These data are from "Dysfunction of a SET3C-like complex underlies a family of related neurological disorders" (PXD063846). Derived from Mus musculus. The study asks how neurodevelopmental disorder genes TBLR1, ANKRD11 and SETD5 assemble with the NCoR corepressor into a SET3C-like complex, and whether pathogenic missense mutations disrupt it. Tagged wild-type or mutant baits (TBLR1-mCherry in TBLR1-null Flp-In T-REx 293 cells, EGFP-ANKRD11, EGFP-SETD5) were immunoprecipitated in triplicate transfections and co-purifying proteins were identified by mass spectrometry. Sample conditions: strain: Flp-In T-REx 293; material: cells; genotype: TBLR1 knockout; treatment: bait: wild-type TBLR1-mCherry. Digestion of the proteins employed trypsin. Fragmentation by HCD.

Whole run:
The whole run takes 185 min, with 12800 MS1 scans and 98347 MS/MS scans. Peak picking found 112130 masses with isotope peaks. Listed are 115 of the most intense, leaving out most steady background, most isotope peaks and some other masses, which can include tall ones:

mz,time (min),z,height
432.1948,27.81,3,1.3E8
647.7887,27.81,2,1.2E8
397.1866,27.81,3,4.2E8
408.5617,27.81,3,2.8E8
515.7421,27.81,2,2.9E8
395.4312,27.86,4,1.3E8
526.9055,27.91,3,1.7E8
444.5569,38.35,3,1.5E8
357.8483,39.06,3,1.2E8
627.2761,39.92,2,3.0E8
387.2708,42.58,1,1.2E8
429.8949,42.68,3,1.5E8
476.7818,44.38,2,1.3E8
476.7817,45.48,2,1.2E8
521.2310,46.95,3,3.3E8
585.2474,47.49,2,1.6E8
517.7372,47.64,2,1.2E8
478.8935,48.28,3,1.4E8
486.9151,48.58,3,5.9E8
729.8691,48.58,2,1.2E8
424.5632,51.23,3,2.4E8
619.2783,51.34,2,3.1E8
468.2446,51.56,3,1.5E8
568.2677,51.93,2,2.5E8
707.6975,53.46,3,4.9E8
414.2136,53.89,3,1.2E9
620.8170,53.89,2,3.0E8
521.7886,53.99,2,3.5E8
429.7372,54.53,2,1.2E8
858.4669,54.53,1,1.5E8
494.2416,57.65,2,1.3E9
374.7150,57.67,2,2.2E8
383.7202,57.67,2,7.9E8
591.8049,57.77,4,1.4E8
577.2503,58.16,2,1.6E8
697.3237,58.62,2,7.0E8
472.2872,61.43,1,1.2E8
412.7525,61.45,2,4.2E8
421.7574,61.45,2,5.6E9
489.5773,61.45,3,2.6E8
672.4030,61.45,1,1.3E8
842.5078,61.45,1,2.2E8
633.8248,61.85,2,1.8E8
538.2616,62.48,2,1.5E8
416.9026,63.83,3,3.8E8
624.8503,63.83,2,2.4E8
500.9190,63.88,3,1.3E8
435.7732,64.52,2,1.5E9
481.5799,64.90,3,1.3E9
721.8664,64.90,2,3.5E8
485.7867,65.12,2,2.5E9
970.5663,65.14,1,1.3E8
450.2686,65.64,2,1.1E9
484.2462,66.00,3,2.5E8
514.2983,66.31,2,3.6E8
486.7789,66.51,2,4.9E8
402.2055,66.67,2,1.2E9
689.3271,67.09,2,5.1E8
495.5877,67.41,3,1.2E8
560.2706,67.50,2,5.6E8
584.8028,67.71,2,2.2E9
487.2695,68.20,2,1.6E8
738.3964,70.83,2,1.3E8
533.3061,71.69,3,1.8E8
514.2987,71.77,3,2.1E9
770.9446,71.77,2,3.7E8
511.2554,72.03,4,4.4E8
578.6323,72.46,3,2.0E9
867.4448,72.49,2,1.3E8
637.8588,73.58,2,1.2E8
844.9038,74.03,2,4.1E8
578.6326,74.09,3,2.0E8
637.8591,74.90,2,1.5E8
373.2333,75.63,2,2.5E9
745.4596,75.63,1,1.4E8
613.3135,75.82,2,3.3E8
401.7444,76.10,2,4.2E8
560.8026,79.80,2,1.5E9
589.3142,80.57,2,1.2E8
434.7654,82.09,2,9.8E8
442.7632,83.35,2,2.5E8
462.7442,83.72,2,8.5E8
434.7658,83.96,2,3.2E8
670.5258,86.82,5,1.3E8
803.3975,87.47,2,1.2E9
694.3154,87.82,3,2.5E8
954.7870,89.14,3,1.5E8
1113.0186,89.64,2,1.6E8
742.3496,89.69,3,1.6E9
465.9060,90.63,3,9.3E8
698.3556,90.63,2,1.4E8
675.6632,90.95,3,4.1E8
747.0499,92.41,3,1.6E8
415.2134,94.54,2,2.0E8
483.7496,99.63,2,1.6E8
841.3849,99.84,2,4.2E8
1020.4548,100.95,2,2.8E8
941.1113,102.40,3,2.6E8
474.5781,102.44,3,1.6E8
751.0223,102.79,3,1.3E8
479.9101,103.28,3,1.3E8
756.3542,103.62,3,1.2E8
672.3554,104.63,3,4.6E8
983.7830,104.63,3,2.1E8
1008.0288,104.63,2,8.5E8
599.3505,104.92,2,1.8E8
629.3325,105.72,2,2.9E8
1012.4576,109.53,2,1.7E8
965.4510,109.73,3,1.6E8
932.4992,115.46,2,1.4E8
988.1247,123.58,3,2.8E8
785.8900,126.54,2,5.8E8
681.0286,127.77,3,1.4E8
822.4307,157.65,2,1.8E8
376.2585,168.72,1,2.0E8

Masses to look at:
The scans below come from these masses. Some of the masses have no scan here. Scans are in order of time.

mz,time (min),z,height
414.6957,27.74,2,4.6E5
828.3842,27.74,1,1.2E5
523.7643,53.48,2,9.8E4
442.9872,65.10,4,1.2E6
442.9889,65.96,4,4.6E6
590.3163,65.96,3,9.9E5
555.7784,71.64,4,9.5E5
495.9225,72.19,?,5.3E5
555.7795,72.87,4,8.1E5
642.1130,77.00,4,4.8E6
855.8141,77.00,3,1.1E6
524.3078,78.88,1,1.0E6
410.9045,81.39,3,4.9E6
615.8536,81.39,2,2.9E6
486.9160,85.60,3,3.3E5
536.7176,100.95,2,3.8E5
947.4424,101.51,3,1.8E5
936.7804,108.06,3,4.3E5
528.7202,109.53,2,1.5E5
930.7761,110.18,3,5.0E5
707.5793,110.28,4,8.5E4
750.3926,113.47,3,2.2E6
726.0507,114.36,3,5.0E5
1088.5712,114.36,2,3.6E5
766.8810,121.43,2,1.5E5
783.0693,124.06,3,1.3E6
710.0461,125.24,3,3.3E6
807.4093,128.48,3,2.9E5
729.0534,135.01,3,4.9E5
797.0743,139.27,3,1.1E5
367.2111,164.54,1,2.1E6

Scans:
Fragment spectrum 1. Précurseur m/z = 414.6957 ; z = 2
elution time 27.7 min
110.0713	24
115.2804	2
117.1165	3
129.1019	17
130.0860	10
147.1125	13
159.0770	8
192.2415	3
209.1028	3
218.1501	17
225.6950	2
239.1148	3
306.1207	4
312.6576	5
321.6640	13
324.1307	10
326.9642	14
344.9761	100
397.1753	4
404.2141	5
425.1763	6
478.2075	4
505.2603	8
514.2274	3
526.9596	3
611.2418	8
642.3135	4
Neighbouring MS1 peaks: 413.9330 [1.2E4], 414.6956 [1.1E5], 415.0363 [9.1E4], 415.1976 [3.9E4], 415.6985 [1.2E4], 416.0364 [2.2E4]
Peptide call: DAHTGEAK [very strong]
What each peak is: {"immonium H": 110.07, "y1-H2O": 129.10, "y1-NH3": 130.09, "y1": 147.11, "a2": 159.08, "int AH": 209.10, "y2": 218.15, "int HT": 239.11, "b6++": 306.12, "y6-H2O++": 312.66, "y6++": 321.66, "b3": 324.13, "y4": 404.21, "b4": 425.18, "y5": 505.26, "b6": 611.24, "y6": 642.31}

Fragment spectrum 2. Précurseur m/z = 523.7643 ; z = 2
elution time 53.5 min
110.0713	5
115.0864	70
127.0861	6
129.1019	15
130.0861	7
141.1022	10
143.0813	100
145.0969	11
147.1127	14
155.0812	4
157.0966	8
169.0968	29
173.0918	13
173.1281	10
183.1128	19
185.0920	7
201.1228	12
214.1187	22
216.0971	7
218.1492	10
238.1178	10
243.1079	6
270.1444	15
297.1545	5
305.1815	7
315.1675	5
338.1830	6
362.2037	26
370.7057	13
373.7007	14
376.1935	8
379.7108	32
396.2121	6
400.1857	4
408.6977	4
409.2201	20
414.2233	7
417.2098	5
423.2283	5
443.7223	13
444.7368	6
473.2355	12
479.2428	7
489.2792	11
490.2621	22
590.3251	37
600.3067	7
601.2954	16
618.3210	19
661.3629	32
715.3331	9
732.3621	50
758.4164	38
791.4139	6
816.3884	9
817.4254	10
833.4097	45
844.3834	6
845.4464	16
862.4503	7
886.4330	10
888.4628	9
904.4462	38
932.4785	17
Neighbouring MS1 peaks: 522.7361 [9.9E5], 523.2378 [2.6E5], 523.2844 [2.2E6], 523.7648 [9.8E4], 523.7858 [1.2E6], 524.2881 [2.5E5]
Peptide call: AAATNQQGSAK [very strong]
What each peak is: {"a2": 115.09, "y1-H2O": 129.10, "y1-NH3": 130.09, "b2": 143.08, "int AT-CO": 145.10, "y1": 147.11, "int AT-H2O": 155.08, "int AT": 173.09, "y2-NH3": 201.12, "b3": 214.12, "int TN": 216.10, "y2": 218.15, "int NQ": 243.11, "b4-H2O": 297.15, "y3": 305.18, "b4": 315.17, "y4": 362.20, "y8-NH3++": 408.70, "y8++": 417.21, "y9-H2O++": 443.72, "y5-NH3": 473.24, "y10-H2O++": 479.24, "y5": 490.26, "y6-H2O": 600.31, "y6-NH3": 601.30, "y6": 618.32, "y7-NH3": 715.33, "y7": 732.36, "y8-NH3": 816.39, "y8": 833.41, "y9-H2O": 886.43, "y9": 904.45}

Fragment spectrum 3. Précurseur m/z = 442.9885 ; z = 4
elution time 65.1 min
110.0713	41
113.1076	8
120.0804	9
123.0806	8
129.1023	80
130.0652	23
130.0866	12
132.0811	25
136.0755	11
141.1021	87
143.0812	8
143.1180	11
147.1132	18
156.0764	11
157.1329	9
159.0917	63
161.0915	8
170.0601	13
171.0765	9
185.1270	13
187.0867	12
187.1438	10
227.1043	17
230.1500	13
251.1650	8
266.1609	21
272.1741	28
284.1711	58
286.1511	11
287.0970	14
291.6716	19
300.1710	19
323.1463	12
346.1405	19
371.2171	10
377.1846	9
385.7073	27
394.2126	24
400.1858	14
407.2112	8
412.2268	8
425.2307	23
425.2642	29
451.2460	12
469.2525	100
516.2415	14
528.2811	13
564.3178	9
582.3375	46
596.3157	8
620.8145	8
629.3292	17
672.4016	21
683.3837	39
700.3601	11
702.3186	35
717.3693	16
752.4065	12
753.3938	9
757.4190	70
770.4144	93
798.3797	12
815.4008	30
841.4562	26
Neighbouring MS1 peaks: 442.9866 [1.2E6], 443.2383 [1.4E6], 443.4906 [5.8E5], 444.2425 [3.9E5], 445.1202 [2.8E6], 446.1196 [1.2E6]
Peptide call: IWTKDGNLASTLGQHK [very strong]
What each peak is: {"immonium H": 110.07, "y1-H2O": 129.10, "y1-NH3": 130.09, "y1": 147.11, "int LA-CO": 157.13, "immonium W": 159.09, "int LA": 185.13, "int TK": 230.15, "y2-H2O": 266.16, "a2": 272.17, "y2": 284.17, "int DGN": 287.10, "y5++": 291.67, "b2": 300.17, "int GQH": 323.15, "y7++": 385.71, "int DGNL": 400.19, "y3": 412.23, "y4": 469.25, "y5": 582.34, "y12++": 620.81, "y6": 683.38, "y7-H2O": 752.41, "y7-NH3": 753.39, "y7": 770.41, "b7-NH3": 798.38, "b7": 815.40, "y8": 841.46}

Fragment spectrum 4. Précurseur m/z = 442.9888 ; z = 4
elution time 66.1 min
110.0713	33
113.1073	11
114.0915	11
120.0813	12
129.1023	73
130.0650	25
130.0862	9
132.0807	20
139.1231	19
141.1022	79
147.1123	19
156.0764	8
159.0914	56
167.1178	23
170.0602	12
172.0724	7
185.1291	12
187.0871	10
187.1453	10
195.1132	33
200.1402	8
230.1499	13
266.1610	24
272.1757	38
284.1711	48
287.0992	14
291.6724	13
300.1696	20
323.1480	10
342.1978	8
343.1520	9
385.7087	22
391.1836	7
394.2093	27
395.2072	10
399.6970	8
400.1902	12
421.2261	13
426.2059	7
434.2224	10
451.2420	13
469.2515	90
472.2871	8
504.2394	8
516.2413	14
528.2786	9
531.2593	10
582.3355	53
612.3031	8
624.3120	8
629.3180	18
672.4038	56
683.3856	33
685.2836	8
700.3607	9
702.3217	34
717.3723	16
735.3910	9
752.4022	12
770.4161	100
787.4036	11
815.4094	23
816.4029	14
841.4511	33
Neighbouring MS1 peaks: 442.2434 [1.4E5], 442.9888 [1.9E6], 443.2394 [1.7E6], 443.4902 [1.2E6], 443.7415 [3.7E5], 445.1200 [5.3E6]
The same precursor as scan 3. Shared peaks include that scan's y2, y4, y5, y5++, y6, y7, y7++ and y8.
Peptide call: IWTKDGNLASTLGQHK [very strong]
What each peak is: {"immonium H": 110.07, "y1-H2O": 129.10, "y1-NH3": 130.09, "y1": 147.11, "immonium W": 159.09, "int GN": 172.07, "int LA": 185.13, "int TK": 230.15, "y2-H2O": 266.16, "a2": 272.18, "y2": 284.17, "int DGN": 287.10, "y5++": 291.67, "b2": 300.17, "int GQH": 323.15, "y6++": 342.20, "y7++": 385.71, "y3-NH3": 395.21, "b7-NH3++": 399.70, "y8++": 421.23, "y4-H2O": 451.24, "y4": 469.25, "int WTKD": 531.26, "y5": 582.34, "y12-NH3++": 612.30, "y6": 683.39, "y14++": 735.39, "y7-H2O": 752.40, "y7": 770.42, "a7": 787.40, "b7": 815.41, "y8": 841.45}

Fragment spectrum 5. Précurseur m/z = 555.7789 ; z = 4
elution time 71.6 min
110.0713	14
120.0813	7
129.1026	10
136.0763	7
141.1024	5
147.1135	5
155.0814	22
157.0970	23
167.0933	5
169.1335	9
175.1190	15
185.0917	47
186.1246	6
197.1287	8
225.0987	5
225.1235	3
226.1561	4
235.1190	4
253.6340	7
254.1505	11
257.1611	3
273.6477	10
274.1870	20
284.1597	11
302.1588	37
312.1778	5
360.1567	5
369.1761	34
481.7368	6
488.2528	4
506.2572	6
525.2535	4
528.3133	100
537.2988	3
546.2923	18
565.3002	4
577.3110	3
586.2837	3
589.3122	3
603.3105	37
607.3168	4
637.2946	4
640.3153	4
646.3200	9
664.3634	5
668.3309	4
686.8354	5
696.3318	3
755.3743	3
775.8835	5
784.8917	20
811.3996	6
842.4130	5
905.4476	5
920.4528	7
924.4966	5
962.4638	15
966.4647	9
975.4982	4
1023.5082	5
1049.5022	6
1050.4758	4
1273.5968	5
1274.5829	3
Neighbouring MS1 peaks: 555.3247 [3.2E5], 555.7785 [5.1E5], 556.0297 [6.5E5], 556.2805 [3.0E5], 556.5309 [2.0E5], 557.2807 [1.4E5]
Peptide call: SPVPGVDPVVSHSPFDPH[Carbamidomethyl]HR [moderate]; alternatively SPVPGVDPVVSHSPFDPHH[Carbamidomethyl]R [very weak]
What each peak is under the best match: {"immonium H": 110.07, "immonium F": 120.08, "int PG": 155.08, "a2": 157.10, "int PV-CO": 169.13, "y1": 175.12, "b2": 185.09, "int PV": 197.13, "int SH": 225.10, "y3++": 253.63, "int VPG": 254.15, "b3": 284.16, "y4++": 302.16, "y2": 312.18, "int PFD": 360.16, "int PGVD": 369.18, "y7++": 481.74, "y3-H2O": 488.25, "y3": 506.26, "y8++": 525.25, "b6": 537.30, "int PVPGVD": 565.30, "b12-H2O++": 577.31, "y4-NH3": 586.28, "y4": 603.31, "y10++": 637.29, "y17+++": 646.32, "y11++": 686.84, "y13-H2O++": 775.88, "y13++": 784.89, "y14++": 842.41, "y16++": 920.45, "y7": 962.46, "b19++": 1023.51, "y8": 1049.50, "y10": 1273.60}

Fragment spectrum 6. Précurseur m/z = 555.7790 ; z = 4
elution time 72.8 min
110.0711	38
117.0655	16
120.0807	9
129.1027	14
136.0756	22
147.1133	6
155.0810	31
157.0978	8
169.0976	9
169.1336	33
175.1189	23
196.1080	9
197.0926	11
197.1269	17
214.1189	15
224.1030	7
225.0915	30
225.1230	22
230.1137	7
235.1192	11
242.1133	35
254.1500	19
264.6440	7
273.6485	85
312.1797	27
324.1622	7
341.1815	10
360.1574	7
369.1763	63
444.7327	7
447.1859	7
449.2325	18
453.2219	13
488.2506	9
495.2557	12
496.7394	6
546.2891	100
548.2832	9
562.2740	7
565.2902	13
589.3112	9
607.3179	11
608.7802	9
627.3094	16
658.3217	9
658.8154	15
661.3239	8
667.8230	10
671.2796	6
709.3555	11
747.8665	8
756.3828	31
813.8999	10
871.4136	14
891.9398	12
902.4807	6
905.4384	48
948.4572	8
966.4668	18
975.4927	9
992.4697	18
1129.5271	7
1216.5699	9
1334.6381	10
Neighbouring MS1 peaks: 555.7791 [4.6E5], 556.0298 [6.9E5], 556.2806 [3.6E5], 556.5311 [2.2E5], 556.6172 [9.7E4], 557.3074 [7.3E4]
Peptide call: [Carbamidomethyl]-SPVPGVDPVVSHSPFDPHHR [moderate]
What each peak is: {"immonium H": 110.07, "a1": 117.07, "immonium F": 120.08, "int GV-CO": 129.10, "int PG": 155.08, "int GV": 157.10, "int PV-CO": 169.13, "y1": 175.12, "int PV": 197.13, "a2": 214.12, "b2-H2O": 224.10, "y3++": 225.12, "int PH": 235.12, "b2": 242.11, "int VPG": 254.15, "y4++": 273.65, "y2": 312.18, "b3": 341.18, "int PFD": 360.16, "int PGVD": 369.18, "int SPFD": 447.19, "y3": 449.23, "y7++": 453.22, "b5": 495.26, "y8++": 496.74, "y4": 546.29, "int PVVSHS": 607.32, "y10++": 608.78, "y17+++": 627.31, "y11++": 658.32, "y5": 661.32, "b7": 709.36, "y13-NH3++": 747.87, "y13++": 756.38, "y14++": 813.90, "y16++": 891.94, "y7": 905.44, "y8": 992.47, "y9": 1129.53, "y10": 1216.57}

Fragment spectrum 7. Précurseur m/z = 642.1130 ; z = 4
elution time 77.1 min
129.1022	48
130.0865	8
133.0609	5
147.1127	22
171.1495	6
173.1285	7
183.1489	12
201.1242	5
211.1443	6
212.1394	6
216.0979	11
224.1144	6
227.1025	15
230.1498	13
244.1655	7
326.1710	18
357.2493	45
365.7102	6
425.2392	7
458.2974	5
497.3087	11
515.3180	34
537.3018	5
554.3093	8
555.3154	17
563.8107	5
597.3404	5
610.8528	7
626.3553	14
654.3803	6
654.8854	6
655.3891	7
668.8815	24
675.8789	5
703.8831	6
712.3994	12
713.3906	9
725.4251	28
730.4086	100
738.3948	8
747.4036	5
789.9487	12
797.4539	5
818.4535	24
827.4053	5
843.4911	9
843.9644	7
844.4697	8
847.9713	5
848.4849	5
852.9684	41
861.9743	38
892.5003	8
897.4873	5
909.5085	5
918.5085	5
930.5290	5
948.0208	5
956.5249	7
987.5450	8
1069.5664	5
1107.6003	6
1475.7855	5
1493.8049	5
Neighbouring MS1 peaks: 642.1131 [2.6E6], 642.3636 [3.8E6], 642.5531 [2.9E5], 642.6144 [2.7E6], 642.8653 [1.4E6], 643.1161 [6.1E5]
Peptide call: KTPEVVQSTRPIIEGSISQGTPIK [very strong]
What each peak is: {"y1-H2O": 129.10, "y1-NH3": 130.09, "y1": 147.11, "int SI-CO": 173.13, "int PI-CO": 183.15, "int SI": 201.12, "int PI": 211.14, "b2-H2O": 212.14, "int QS": 216.10, "int PE": 227.10, "b2": 230.15, "int PEV": 326.17, "y3": 357.25, "y7++": 365.71, "int PEVV": 425.24, "y4": 458.30, "y5-H2O": 497.31, "y5": 515.32, "b5-H2O": 537.30, "b5": 555.32, "b10++": 563.81, "y6-NH3": 626.36, "b6": 654.38, "b12++": 668.88, "y7-H2O": 712.40, "y7-NH3": 713.39, "b13++": 725.43, "y7": 730.41, "b14++": 789.95, "b15++": 818.45, "y8": 843.49, "b16-H2O++": 852.97, "b16++": 861.97, "y17++": 892.50, "b17-H2O++": 909.51, "b17++": 918.51, "y9": 930.53, "y18-NH3++": 948.02, "y18++": 956.52, "y10": 987.55}

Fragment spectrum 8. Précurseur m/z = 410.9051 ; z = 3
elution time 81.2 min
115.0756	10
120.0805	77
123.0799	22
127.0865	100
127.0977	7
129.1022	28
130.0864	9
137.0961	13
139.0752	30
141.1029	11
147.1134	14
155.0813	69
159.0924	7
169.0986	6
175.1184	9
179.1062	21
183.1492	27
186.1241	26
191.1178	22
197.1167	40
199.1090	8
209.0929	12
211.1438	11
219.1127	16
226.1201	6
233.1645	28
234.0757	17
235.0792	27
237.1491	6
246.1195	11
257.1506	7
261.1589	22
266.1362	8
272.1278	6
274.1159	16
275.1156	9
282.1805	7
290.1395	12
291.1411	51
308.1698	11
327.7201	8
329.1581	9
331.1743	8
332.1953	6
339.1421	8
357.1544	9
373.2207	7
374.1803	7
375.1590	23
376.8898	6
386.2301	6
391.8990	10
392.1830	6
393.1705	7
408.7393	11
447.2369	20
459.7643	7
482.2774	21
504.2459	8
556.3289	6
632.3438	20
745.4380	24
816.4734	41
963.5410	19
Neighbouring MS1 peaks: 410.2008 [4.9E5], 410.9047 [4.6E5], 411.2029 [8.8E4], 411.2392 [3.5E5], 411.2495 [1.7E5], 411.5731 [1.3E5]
Peptide call: GPIFALK[Carbamidomethyl]WNK [strong]
What each peak is: {"immonium F": 120.08, "a2": 127.09, "y1-H2O": 129.10, "y1-NH3": 130.09, "y1": 147.11, "b2": 155.08, "immonium W": 159.09, "int PI-CO": 183.15, "int FA-CO": 191.12, "int PI": 211.14, "int FA": 219.11, "y2": 261.16, "y4-NH3++": 308.17, "int IFA": 332.20, "y5++": 373.22, "y9+++": 391.90, "y6++": 408.74, "y3": 447.24, "y7++": 482.28, "int ALK[Carbamidomethyl]W": 556.33, "y4": 632.34, "y5": 745.44, "y6": 816.47, "y7": 963.54}

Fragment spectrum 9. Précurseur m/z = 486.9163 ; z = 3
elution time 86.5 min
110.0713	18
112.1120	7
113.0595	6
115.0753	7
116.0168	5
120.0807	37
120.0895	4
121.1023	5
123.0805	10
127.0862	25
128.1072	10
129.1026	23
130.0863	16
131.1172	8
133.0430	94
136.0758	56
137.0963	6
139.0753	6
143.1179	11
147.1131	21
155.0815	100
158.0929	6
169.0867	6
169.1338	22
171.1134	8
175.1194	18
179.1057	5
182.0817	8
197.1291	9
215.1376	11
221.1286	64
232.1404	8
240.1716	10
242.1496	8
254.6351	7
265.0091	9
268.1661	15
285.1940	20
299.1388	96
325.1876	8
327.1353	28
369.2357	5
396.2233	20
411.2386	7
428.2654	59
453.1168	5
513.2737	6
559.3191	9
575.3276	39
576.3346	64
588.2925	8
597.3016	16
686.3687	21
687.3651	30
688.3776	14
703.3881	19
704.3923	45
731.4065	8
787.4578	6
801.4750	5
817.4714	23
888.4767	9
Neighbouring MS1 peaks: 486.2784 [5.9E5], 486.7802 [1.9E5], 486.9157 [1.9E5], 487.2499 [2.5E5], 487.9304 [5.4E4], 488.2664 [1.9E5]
Peptide call: no confident match

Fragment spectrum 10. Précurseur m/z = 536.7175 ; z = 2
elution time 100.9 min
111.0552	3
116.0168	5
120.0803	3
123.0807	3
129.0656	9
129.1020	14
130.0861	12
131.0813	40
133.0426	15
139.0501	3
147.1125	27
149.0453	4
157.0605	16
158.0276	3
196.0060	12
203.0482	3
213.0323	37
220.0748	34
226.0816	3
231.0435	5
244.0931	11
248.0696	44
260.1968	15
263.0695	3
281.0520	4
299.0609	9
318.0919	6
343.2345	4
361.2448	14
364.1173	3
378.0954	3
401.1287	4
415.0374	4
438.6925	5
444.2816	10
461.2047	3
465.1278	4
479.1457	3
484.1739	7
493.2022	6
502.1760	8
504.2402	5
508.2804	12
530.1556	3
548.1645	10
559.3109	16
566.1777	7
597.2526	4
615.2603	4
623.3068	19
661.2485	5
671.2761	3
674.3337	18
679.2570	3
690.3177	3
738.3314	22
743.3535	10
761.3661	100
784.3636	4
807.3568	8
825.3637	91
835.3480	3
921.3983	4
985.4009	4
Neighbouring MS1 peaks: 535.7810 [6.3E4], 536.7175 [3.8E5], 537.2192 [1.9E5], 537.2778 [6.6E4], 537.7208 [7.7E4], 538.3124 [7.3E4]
Peptide call: SC[Carbamidomethyl]SDDM[Oxidation]TLK [very strong]
What each peak is: {"y1-H2O": 129.10, "y1-NH3": 130.09, "immonium C(cam)": 133.04, "y1": 147.11, "a2": 220.07, "b2": 248.07, "y2": 260.20, "int DM[Oxidation]": 263.07, "int SDD": 318.09, "y3-H2O": 343.23, "y3": 361.24, "int DM[Oxidation]T": 364.12, "int DDM[Oxidation]": 378.10, "y4-CH4SO": 444.28, "y8-CH4SO++": 461.20, "int SDDM[Oxidation]": 465.13, "int DDM[Oxidation]T": 479.15, "y8++": 493.20, "y4": 508.28, "y5-CH4SO": 559.31, "y5": 623.31, "y6-CH4SO": 674.33, "y6": 738.33, "y7-CH4SO": 761.37, "y7-H2O": 807.36, "y7": 825.36, "y8-CH4SO": 921.40, "y8": 985.40}

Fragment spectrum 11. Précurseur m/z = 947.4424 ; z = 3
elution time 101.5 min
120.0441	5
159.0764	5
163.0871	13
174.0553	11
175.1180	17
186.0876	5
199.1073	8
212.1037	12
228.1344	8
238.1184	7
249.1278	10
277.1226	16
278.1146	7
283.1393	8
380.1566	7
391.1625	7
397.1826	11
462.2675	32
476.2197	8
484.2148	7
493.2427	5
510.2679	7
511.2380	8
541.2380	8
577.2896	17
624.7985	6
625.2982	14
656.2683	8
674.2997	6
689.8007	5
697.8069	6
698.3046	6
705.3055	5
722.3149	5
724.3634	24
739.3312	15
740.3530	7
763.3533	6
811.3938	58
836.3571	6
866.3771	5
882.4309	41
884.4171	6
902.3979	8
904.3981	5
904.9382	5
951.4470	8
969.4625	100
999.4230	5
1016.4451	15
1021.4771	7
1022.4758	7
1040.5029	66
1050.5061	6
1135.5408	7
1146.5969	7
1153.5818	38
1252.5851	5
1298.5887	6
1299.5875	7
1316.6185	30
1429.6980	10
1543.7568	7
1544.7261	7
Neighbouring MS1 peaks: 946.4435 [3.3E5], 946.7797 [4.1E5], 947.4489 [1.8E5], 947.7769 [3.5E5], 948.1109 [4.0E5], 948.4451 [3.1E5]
Peptide call: WSPTGPATSNPNSNIM[Dioxidation]LASASFDSTVR [weak]
What each peak is: {"int TG": 159.08, "y1": 175.12, "int PT": 199.11, "int NP": 212.10, "int NI": 228.13, "int IM[Dioxidation]-CO": 249.13, "int IM[Dioxidation]": 277.12, "int NIM[Dioxidation]": 391.16, "y4": 462.27, "y5": 577.29, "y6": 724.36, "y7": 811.39, "y8": 882.43, "y9-H2O": 951.45, "y9": 969.46, "y10-H2O": 1022.48, "y10": 1040.50, "y11": 1153.58, "y12-H2O": 1298.59, "y12-NH3": 1299.59, "y12": 1316.62, "y13": 1429.70, "y14": 1543.76}

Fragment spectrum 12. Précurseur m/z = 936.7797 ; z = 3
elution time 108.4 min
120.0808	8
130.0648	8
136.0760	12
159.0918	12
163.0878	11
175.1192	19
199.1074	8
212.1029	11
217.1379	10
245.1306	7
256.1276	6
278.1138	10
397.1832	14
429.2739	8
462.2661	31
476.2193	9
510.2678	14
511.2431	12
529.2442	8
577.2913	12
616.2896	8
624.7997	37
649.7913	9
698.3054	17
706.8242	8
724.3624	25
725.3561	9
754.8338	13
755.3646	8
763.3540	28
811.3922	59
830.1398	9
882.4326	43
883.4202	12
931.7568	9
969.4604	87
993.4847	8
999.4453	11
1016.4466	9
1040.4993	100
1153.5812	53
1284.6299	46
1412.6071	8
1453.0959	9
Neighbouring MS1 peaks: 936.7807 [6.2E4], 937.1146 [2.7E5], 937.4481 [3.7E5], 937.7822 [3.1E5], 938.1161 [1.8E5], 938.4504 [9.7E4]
Peptide call: WSPTGPATSNPNSNIMLASASFDSTVR [strong]
What each peak is: {"immonium F": 120.08, "immonium W": 159.09, "y1": 175.12, "int PT": 199.11, "int NP": 212.10, "int IM-CO": 217.14, "int IM": 245.13, "int PTG": 256.13, "y4": 462.27, "b5": 529.24, "y5": 577.29, "y6": 724.36, "y7": 811.39, "y8": 882.43, "y9": 969.46, "b10": 999.45, "y10": 1040.50, "y11": 1153.58, "y12": 1284.63}

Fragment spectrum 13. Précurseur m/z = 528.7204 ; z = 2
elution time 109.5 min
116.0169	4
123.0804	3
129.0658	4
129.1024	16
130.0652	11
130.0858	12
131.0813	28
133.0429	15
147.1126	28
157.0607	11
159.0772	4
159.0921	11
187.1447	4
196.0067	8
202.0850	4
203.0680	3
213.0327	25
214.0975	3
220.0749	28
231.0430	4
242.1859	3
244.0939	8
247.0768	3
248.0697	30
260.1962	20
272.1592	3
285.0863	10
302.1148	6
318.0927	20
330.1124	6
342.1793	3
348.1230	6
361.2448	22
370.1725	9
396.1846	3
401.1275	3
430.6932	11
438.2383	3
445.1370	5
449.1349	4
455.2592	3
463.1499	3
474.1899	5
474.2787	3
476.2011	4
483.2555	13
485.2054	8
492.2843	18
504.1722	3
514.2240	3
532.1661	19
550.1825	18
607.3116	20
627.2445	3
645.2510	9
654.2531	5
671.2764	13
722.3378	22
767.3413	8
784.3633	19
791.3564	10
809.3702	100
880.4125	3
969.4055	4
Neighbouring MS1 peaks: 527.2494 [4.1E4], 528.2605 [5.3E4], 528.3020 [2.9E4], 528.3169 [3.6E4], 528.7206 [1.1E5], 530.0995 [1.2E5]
Relative to scan 10, this peptide measures about 15.99 Da lighter. The peaks in common include scan 10's b2, y1, y2 and y3. Shifted by that mass: that scan's y4 to 492.28, y5 to 607.31, y6 to 722.34, y7 to 809.37, y8 to 969.41.
Peptide call: SC[Carbamidomethyl]SDDMTLK [very strong]
What each peak is: {"y1-H2O": 129.10, "y1-NH3": 130.09, "immonium C(cam)": 133.04, "y1": 147.11, "int SD": 203.07, "a2": 220.07, "y2-H2O": 242.19, "int DM": 247.08, "b2": 248.07, "y2": 260.20, "int SDD": 318.09, "int DMT-H2O": 330.11, "int DMT": 348.12, "y3": 361.24, "y7-H2O++": 396.18, "int SDDM": 449.13, "int DDMT": 463.15, "y4-H2O": 474.28, "y8-H2O++": 476.20, "y8++": 485.21, "y4": 492.28, "y5": 607.31, "y6": 722.34, "y7-H2O": 791.36, "y7": 809.37, "y8": 969.41}

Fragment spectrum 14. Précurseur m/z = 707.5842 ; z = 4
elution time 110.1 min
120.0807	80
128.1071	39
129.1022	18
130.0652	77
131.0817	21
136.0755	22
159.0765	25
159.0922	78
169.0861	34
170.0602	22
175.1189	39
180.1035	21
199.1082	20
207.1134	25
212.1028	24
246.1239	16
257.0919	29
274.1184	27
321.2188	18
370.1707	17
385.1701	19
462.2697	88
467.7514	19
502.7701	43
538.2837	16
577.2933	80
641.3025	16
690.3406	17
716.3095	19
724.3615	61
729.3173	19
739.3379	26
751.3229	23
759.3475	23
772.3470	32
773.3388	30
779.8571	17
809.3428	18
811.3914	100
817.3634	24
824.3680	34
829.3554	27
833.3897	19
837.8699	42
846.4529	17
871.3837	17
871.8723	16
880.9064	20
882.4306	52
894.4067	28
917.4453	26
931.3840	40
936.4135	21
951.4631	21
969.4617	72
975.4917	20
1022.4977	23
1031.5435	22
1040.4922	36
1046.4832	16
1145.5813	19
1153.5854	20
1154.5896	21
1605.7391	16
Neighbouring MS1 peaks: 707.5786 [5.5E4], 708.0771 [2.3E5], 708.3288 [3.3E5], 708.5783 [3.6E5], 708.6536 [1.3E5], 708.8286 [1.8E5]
Peptide call: WSPTGPATSNPNSN[Deamidated]IM[Oxidation]LASASFDSTVR via the M+2 peak [very weak]; alternatively WSPTGPATSN[Deamidated]PNSNIM[Oxidation]LASASFDSTVR via the M+2 peak [very weak]; alternatively WSPTGPATSNPN[Deamidated]SNIM[Oxidation]LASASFDSTVR via the M+2 peak [very weak]
What each peak is under the best match: {"immonium F": 120.08, "immonium W": 159.09, "y1": 175.12, "a2": 246.12, "b2": 274.12, "y4": 462.27, "y5": 577.29, "y6": 724.36, "y7": 811.39, "y8": 882.43, "y9": 969.46, "y10-H2O": 1022.50, "y10": 1040.49, "y11": 1153.59, "y11 isotope": 1154.59}

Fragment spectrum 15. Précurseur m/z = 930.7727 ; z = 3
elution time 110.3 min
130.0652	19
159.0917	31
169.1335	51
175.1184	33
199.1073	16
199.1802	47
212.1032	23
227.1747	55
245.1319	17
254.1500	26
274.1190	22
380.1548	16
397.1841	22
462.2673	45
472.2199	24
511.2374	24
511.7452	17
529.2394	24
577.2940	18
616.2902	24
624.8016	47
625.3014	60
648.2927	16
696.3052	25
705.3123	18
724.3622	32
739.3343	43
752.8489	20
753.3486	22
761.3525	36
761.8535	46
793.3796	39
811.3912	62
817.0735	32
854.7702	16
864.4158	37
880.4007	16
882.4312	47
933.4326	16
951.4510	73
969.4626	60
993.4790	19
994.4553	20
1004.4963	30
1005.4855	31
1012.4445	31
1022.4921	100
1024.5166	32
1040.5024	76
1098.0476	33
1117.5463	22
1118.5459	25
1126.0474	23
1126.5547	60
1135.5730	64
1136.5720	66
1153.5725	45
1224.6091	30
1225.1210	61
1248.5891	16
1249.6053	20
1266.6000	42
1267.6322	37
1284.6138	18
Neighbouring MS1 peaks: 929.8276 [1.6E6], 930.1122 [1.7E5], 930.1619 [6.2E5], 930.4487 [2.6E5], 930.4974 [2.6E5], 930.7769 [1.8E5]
Peptide call: unassigned

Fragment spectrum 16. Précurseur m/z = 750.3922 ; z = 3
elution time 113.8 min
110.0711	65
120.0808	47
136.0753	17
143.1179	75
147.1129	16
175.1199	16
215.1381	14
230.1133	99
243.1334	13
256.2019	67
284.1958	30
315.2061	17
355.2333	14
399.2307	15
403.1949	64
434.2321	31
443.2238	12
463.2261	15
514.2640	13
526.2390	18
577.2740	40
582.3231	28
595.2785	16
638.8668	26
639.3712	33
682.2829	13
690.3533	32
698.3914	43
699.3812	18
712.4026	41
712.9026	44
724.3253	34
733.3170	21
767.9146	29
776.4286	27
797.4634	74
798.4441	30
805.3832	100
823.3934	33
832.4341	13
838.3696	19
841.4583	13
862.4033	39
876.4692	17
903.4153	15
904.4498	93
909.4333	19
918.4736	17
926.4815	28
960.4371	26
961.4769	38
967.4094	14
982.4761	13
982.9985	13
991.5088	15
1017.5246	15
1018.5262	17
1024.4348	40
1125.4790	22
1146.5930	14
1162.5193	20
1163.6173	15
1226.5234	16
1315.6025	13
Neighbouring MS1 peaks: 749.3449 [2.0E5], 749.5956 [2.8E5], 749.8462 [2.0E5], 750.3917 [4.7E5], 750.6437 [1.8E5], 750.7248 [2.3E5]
Peptide call: [Carbamidomethyl]-ILATGANVILTTGGIDDM[Oxidation]C[Carbamidomethyl]LK [moderate]
What each peak is: {"a1": 143.12, "y1": 147.11, "int ATG": 230.11, "a2": 256.20, "b2": 284.20, "b3": 355.23, "y3-NH3": 403.19, "y5": 682.28, "b7": 698.39, "y6-CH4SO": 733.32, "b8": 797.46, "y8-CH4SO": 903.42, "y9-CH4SO": 960.44, "y8": 967.41, "y9": 1024.43, "y10": 1125.48, "y11": 1226.52}

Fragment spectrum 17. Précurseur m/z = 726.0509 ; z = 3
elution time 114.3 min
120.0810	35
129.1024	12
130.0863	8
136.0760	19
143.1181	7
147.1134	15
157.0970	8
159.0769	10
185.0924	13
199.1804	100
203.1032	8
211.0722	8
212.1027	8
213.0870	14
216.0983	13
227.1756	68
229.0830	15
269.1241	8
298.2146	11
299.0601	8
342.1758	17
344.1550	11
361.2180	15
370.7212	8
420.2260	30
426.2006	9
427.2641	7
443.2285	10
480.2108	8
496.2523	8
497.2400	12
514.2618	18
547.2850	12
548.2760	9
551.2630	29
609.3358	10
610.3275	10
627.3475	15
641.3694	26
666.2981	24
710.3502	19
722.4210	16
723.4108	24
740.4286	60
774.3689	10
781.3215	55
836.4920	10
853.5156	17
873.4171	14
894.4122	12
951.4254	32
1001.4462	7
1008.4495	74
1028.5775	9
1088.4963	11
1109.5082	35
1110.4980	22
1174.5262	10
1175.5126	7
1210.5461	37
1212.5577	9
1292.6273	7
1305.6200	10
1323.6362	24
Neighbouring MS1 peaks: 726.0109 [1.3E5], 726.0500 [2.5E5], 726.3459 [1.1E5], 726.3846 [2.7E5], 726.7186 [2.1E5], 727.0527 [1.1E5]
Peptide call: ILATGANVILTTGGIDDMC[Carbamidomethyl]LK [very strong]
What each peak is: {"y1-H2O": 129.10, "y1-NH3": 130.09, "y1": 147.11, "int TG": 159.08, "int TT-H2O": 185.09, "a2": 199.18, "int TT": 203.10, "int TGG": 216.10, "b2": 227.18, "b3": 298.21, "int GANV": 342.18, "int TGAN": 344.16, "y3": 420.23, "y4": 551.26, "b7": 641.37, "y5": 666.30, "y13-NH3++": 710.35, "b8-H2O": 722.42, "b8-NH3": 723.41, "b8": 740.43, "y6": 781.32, "b9-NH3": 836.49, "b9": 853.52, "y7": 894.41, "y8": 951.43, "y9": 1008.45, "y10": 1109.51, "y11": 1210.55, "y12-H2O": 1305.62, "y12": 1323.64}

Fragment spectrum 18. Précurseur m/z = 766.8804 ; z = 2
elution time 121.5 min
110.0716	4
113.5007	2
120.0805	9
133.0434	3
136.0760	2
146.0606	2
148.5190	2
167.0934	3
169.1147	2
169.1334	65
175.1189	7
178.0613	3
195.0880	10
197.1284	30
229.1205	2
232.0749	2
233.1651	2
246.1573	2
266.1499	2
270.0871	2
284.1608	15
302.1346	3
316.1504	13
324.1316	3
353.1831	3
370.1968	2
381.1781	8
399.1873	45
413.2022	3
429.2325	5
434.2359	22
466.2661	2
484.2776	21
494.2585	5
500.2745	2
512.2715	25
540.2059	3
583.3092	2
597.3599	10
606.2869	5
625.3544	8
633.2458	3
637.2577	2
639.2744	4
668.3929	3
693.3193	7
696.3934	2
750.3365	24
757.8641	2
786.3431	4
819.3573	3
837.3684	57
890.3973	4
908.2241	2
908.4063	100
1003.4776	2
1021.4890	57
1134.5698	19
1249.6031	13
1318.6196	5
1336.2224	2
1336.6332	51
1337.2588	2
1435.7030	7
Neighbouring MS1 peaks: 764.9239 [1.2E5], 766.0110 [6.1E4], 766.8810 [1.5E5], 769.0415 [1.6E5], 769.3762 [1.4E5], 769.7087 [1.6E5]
Peptide call: PVSDLLASGSGDSTAR [very strong]
What each peak is: {"a2": 169.13, "y1": 175.12, "b2": 197.13, "int DL": 229.12, "y2": 246.16, "b3-H2O": 266.15, "b3": 284.16, "int VSD": 302.13, "int SDL": 316.15, "b4-H2O": 381.18, "b4": 399.19, "int SDLL": 429.23, "y4": 434.24, "a5": 484.28, "b5-H2O": 494.26, "b5": 512.27, "a6": 597.36, "y6": 606.29, "b6": 625.35, "a7": 668.39, "y7": 693.32, "b7": 696.39, "y8": 750.34, "y9-H2O": 819.36, "y9": 837.37, "y10-H2O": 890.40, "y10": 908.41, "y11-H2O": 1003.48, "y11": 1021.49, "y12": 1134.57, "y13": 1249.60, "y14-H2O": 1318.62, "y14": 1336.63, "y15": 1435.70}

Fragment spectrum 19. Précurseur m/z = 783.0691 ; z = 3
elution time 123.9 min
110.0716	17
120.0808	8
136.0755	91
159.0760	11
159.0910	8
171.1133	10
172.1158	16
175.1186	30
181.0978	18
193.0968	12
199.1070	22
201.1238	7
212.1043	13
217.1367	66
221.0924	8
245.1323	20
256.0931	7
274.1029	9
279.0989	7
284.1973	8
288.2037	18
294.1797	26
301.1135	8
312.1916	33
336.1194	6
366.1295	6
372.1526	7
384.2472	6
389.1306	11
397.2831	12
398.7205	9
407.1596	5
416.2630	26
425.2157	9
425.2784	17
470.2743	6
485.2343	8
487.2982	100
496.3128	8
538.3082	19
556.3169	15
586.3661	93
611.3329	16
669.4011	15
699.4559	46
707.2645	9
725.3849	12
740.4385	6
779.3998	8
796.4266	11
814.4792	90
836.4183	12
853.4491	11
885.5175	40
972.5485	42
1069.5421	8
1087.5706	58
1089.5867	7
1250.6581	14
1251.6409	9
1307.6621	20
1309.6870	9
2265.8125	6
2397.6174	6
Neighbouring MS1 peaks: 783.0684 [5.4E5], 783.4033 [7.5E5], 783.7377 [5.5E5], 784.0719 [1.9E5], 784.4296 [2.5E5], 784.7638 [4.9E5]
Peptide call: MLPTIIADNAGYDSADLVAQLR [very strong]
What each peak is: {"immonium Y": 136.08, "int SA": 159.08, "int VA": 171.11, "y1": 175.12, "int PT-H2O": 181.10, "int GY-CO": 193.10, "int PT": 199.11, "a2": 217.14, "int GY": 221.09, "b2": 245.13, "int DSA-H2O": 256.09, "int DSA": 274.10, "int YD": 279.10, "int LVA": 284.20, "y2": 288.20, "int LPT-H2O": 294.18, "int ADN": 301.11, "int LPT": 312.19, "int GYD": 336.12, "int YDS": 366.13, "int ADNA": 372.15, "int DSAD": 389.13, "int AGYD": 407.16, "y3": 416.26, "int LPTI": 425.28, "y4-NH3": 470.27, "y4": 487.30, "int PTIIA": 496.31, "b5-H2O": 538.31, "b5": 556.32, "y5": 586.37, "b6": 669.40, "y6": 699.46, "b7": 740.44, "y7": 814.48, "y8": 885.52, "y9": 972.55, "y10": 1087.57, "y12": 1307.66}

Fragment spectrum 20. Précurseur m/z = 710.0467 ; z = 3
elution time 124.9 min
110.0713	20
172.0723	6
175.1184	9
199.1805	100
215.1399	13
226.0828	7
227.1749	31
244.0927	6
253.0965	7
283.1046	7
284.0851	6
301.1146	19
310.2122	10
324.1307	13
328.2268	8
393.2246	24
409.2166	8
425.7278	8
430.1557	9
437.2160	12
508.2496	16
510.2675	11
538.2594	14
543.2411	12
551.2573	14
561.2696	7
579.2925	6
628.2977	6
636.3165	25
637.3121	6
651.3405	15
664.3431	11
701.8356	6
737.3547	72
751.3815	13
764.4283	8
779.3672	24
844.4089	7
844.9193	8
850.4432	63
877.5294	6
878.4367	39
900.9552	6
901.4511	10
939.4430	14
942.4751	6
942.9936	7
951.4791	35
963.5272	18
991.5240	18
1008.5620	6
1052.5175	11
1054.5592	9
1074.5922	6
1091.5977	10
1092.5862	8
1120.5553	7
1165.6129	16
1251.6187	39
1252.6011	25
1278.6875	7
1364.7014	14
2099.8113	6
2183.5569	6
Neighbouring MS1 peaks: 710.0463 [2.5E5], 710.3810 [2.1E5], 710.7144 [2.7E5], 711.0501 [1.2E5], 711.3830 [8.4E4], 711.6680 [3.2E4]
Peptide call: LITLADHIC[Carbamidomethyl]QIITQDFAR [very strong]
What each peak is: {"immonium H": 110.07, "y1": 175.12, "a2": 199.18, "int IT": 215.14, "b2": 227.17, "int QD": 244.09, "b3-H2O": 310.21, "int ADH": 324.13, "b3": 328.23, "y3": 393.22, "y7++": 425.73, "int LADH": 437.22, "y4": 508.25, "b9-H2O++": 510.27, "y5": 636.32, "y6": 737.35, "y12++": 751.38, "b7": 764.43, "y14++": 844.41, "y7": 850.44, "b8": 877.53, "y15++": 900.96, "y15++ isotope": 901.45, "y16-H2O++": 942.48, "y16++": 951.48, "y8": 963.53, "y9": 1091.60, "b10": 1165.61, "y10": 1251.62, "b11": 1278.69, "y11": 1364.70}

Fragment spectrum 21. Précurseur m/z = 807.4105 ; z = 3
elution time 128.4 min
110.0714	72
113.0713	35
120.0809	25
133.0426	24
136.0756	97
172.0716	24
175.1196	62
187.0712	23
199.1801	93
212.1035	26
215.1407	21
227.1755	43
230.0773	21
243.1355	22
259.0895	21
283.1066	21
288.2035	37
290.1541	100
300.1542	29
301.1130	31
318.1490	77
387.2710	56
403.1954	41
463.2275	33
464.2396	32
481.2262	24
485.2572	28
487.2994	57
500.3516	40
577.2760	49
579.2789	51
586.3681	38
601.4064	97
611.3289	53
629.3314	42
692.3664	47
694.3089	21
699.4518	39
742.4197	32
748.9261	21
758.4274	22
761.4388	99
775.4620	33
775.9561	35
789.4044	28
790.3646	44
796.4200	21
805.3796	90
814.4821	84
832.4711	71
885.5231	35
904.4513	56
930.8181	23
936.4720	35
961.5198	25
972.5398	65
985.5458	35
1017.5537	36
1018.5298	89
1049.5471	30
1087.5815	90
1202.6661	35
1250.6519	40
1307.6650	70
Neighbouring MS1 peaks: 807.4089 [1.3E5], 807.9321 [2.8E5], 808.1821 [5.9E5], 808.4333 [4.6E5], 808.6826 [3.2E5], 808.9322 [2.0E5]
Relative to scan 19, this peptide measures about 73.02 Da heavier. Recurring here: scan 19's y4, y5, y6, y7, y8, y9, y10 and y12. Shifted by that mass: scan 19's b2 to 318.15, b5 to 629.33, b6 to 742.42.
Peptide call: [Carbamidomethyl]-M[Oxidation]LPTIIADNAGYDSADLVAQLR [moderate]
What each peak is: {"immonium Y": 136.08, "y1": 175.12, "y2": 288.20, "a2": 290.15, "int IAD": 300.15, "int ADN": 301.11, "b2": 318.15, "y4": 487.30, "y5": 586.37, "b5-H2O": 611.33, "b5": 629.33, "y6": 699.45, "b6": 742.42, "y7": 814.48, "y8": 885.52, "y9": 972.54, "y10": 1087.58, "y11": 1250.65, "y12": 1307.67}

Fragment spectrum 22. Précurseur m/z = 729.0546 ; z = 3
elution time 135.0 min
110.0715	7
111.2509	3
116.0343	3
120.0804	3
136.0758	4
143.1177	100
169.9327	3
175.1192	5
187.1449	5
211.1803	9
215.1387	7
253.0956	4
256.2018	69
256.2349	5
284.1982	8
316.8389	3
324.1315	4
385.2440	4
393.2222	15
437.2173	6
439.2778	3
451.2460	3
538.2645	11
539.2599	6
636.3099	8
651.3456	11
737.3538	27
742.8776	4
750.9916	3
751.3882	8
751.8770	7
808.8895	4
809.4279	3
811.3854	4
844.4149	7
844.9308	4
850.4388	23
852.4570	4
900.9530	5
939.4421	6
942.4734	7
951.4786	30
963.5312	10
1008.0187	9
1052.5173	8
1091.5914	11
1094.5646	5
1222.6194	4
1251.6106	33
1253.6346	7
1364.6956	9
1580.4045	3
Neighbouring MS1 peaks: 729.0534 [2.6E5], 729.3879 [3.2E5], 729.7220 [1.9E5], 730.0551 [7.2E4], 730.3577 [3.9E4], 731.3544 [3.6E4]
Compared with scan 20, this peptide measures about 57.02 Da heavier. Recurring here: scan 20's y8, y9, y10, y11, y12++, y14++, y15++ and y16++. Moved by the same mass: scan 20's b2 to 284.20, b3 to 385.24, b10 to 1222.62.
Peptide call: [Carbamidomethyl]-LITLADHIC[Carbamidomethyl]QIITQDFAR [strong]
What each peak is: {"immonium H": 110.07, "immonium F": 120.08, "a1": 143.12, "y1": 175.12, "int IT-CO": 187.14, "int IT": 215.14, "a2": 256.20, "b2": 284.20, "int ADH": 324.13, "b3": 385.24, "y3": 393.22, "y5": 636.31, "y6": 737.35, "y12-NH3++": 742.88, "y12++": 751.39, "y13++": 808.89, "y14++": 844.41, "y7": 850.44, "y15++": 900.95, "y16-H2O++": 942.47, "y16++": 951.48, "y8": 963.53, "y17++": 1008.02, "y9": 1091.59, "b9": 1094.56, "b10": 1222.62, "y10": 1251.61, "y11": 1364.70}

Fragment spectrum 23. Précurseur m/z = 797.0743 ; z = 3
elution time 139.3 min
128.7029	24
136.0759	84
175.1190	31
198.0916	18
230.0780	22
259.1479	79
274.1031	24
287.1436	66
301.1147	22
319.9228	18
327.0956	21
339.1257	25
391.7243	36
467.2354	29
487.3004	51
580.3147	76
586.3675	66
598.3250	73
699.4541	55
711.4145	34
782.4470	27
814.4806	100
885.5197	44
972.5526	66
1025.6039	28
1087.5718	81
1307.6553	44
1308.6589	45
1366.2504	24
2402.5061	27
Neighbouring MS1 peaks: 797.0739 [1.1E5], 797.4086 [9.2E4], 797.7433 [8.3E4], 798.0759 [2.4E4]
Against scan 19, the neutral mass is about 42.02 Da heavier. Recurring here: scan 19's y4, y5, y6, y7, y8, y9, y10 and y12. Moved by the same mass: scan 19's b2 to 287.14, b5 to 598.33, b6 to 711.41, b7 to 782.45.
Peptide call: [Delta:H(2)C(2)]-M[Oxidation]LPTIIADNAGYDSADLVAQLR [strong]
What each peak is: {"immonium Y": 136.08, "y1": 175.12, "int DN": 230.08, "a2": 259.15, "int DSA": 274.10, "b2": 287.14, "int ADN": 301.11, "b4-H2O": 467.24, "y4": 487.30, "b5-H2O": 580.31, "y5": 586.37, "b5": 598.33, "y6": 699.45, "b6": 711.41, "b7": 782.45, "y7": 814.48, "y8": 885.52, "y9": 972.55, "y10": 1087.57, "y12": 1307.66, "y12 isotope": 1308.66}

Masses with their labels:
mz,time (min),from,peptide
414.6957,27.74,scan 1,DAHTGEAK
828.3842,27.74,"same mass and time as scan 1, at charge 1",DAHTGEAK
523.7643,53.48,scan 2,AAATNQQGSAK
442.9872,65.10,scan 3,IWTKDGNLASTLGQHK
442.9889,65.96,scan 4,IWTKDGNLASTLGQHK
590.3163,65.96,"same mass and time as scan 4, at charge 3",IWTKDGNLASTLGQHK
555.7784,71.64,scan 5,SPVPGVDPVVSHSPFDPH[Carbamidomethyl]HR (uncertain)
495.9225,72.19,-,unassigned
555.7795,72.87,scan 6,[Carbamidomethyl]-SPVPGVDPVVSHSPFDPHHR (uncertain)
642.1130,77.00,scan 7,KTPEVVQSTRPIIEGSISQGTPIK
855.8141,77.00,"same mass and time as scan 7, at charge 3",KTPEVVQSTRPIIEGSISQGTPIK
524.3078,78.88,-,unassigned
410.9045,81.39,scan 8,GPIFALK[Carbamidomethyl]WNK
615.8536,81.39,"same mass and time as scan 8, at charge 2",GPIFALK[Carbamidomethyl]WNK
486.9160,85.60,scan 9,unassigned
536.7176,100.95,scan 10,SC[Carbamidomethyl]SDDM[Oxidation]TLK
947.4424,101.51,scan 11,WSPTGPATSNPNSNIM[Dioxidation]LASASFDSTVR (only a guess)
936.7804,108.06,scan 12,WSPTGPATSNPNSNIMLASASFDSTVR
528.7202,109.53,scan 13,SC[Carbamidomethyl]SDDMTLK
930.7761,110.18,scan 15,unassigned
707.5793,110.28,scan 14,WSPTGPATSNPNSN[Deamidated]IM[Oxidation]LASASFDSTVR via the M+2 peak (uncertain)
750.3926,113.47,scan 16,[Carbamidomethyl]-ILATGANVILTTGGIDDM[Oxidation]C[Carbamidomethyl]LK (uncertain)
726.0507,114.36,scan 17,ILATGANVILTTGGIDDMC[Carbamidomethyl]LK
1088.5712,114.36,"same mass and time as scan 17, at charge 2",ILATGANVILTTGGIDDMC[Carbamidomethyl]LK
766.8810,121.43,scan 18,PVSDLLASGSGDSTAR
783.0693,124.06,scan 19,MLPTIIADNAGYDSADLVAQLR
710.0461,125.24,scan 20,LITLADHIC[Carbamidomethyl]QIITQDFAR
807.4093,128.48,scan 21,[Carbamidomethyl]-M[Oxidation]LPTIIADNAGYDSADLVAQLR (uncertain)
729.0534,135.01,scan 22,[Carbamidomethyl]-LITLADHIC[Carbamidomethyl]QIITQDFAR
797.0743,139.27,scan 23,[Delta:H(2)C(2)]-M[Oxidation]LPTIIADNAGYDSADLVAQLR
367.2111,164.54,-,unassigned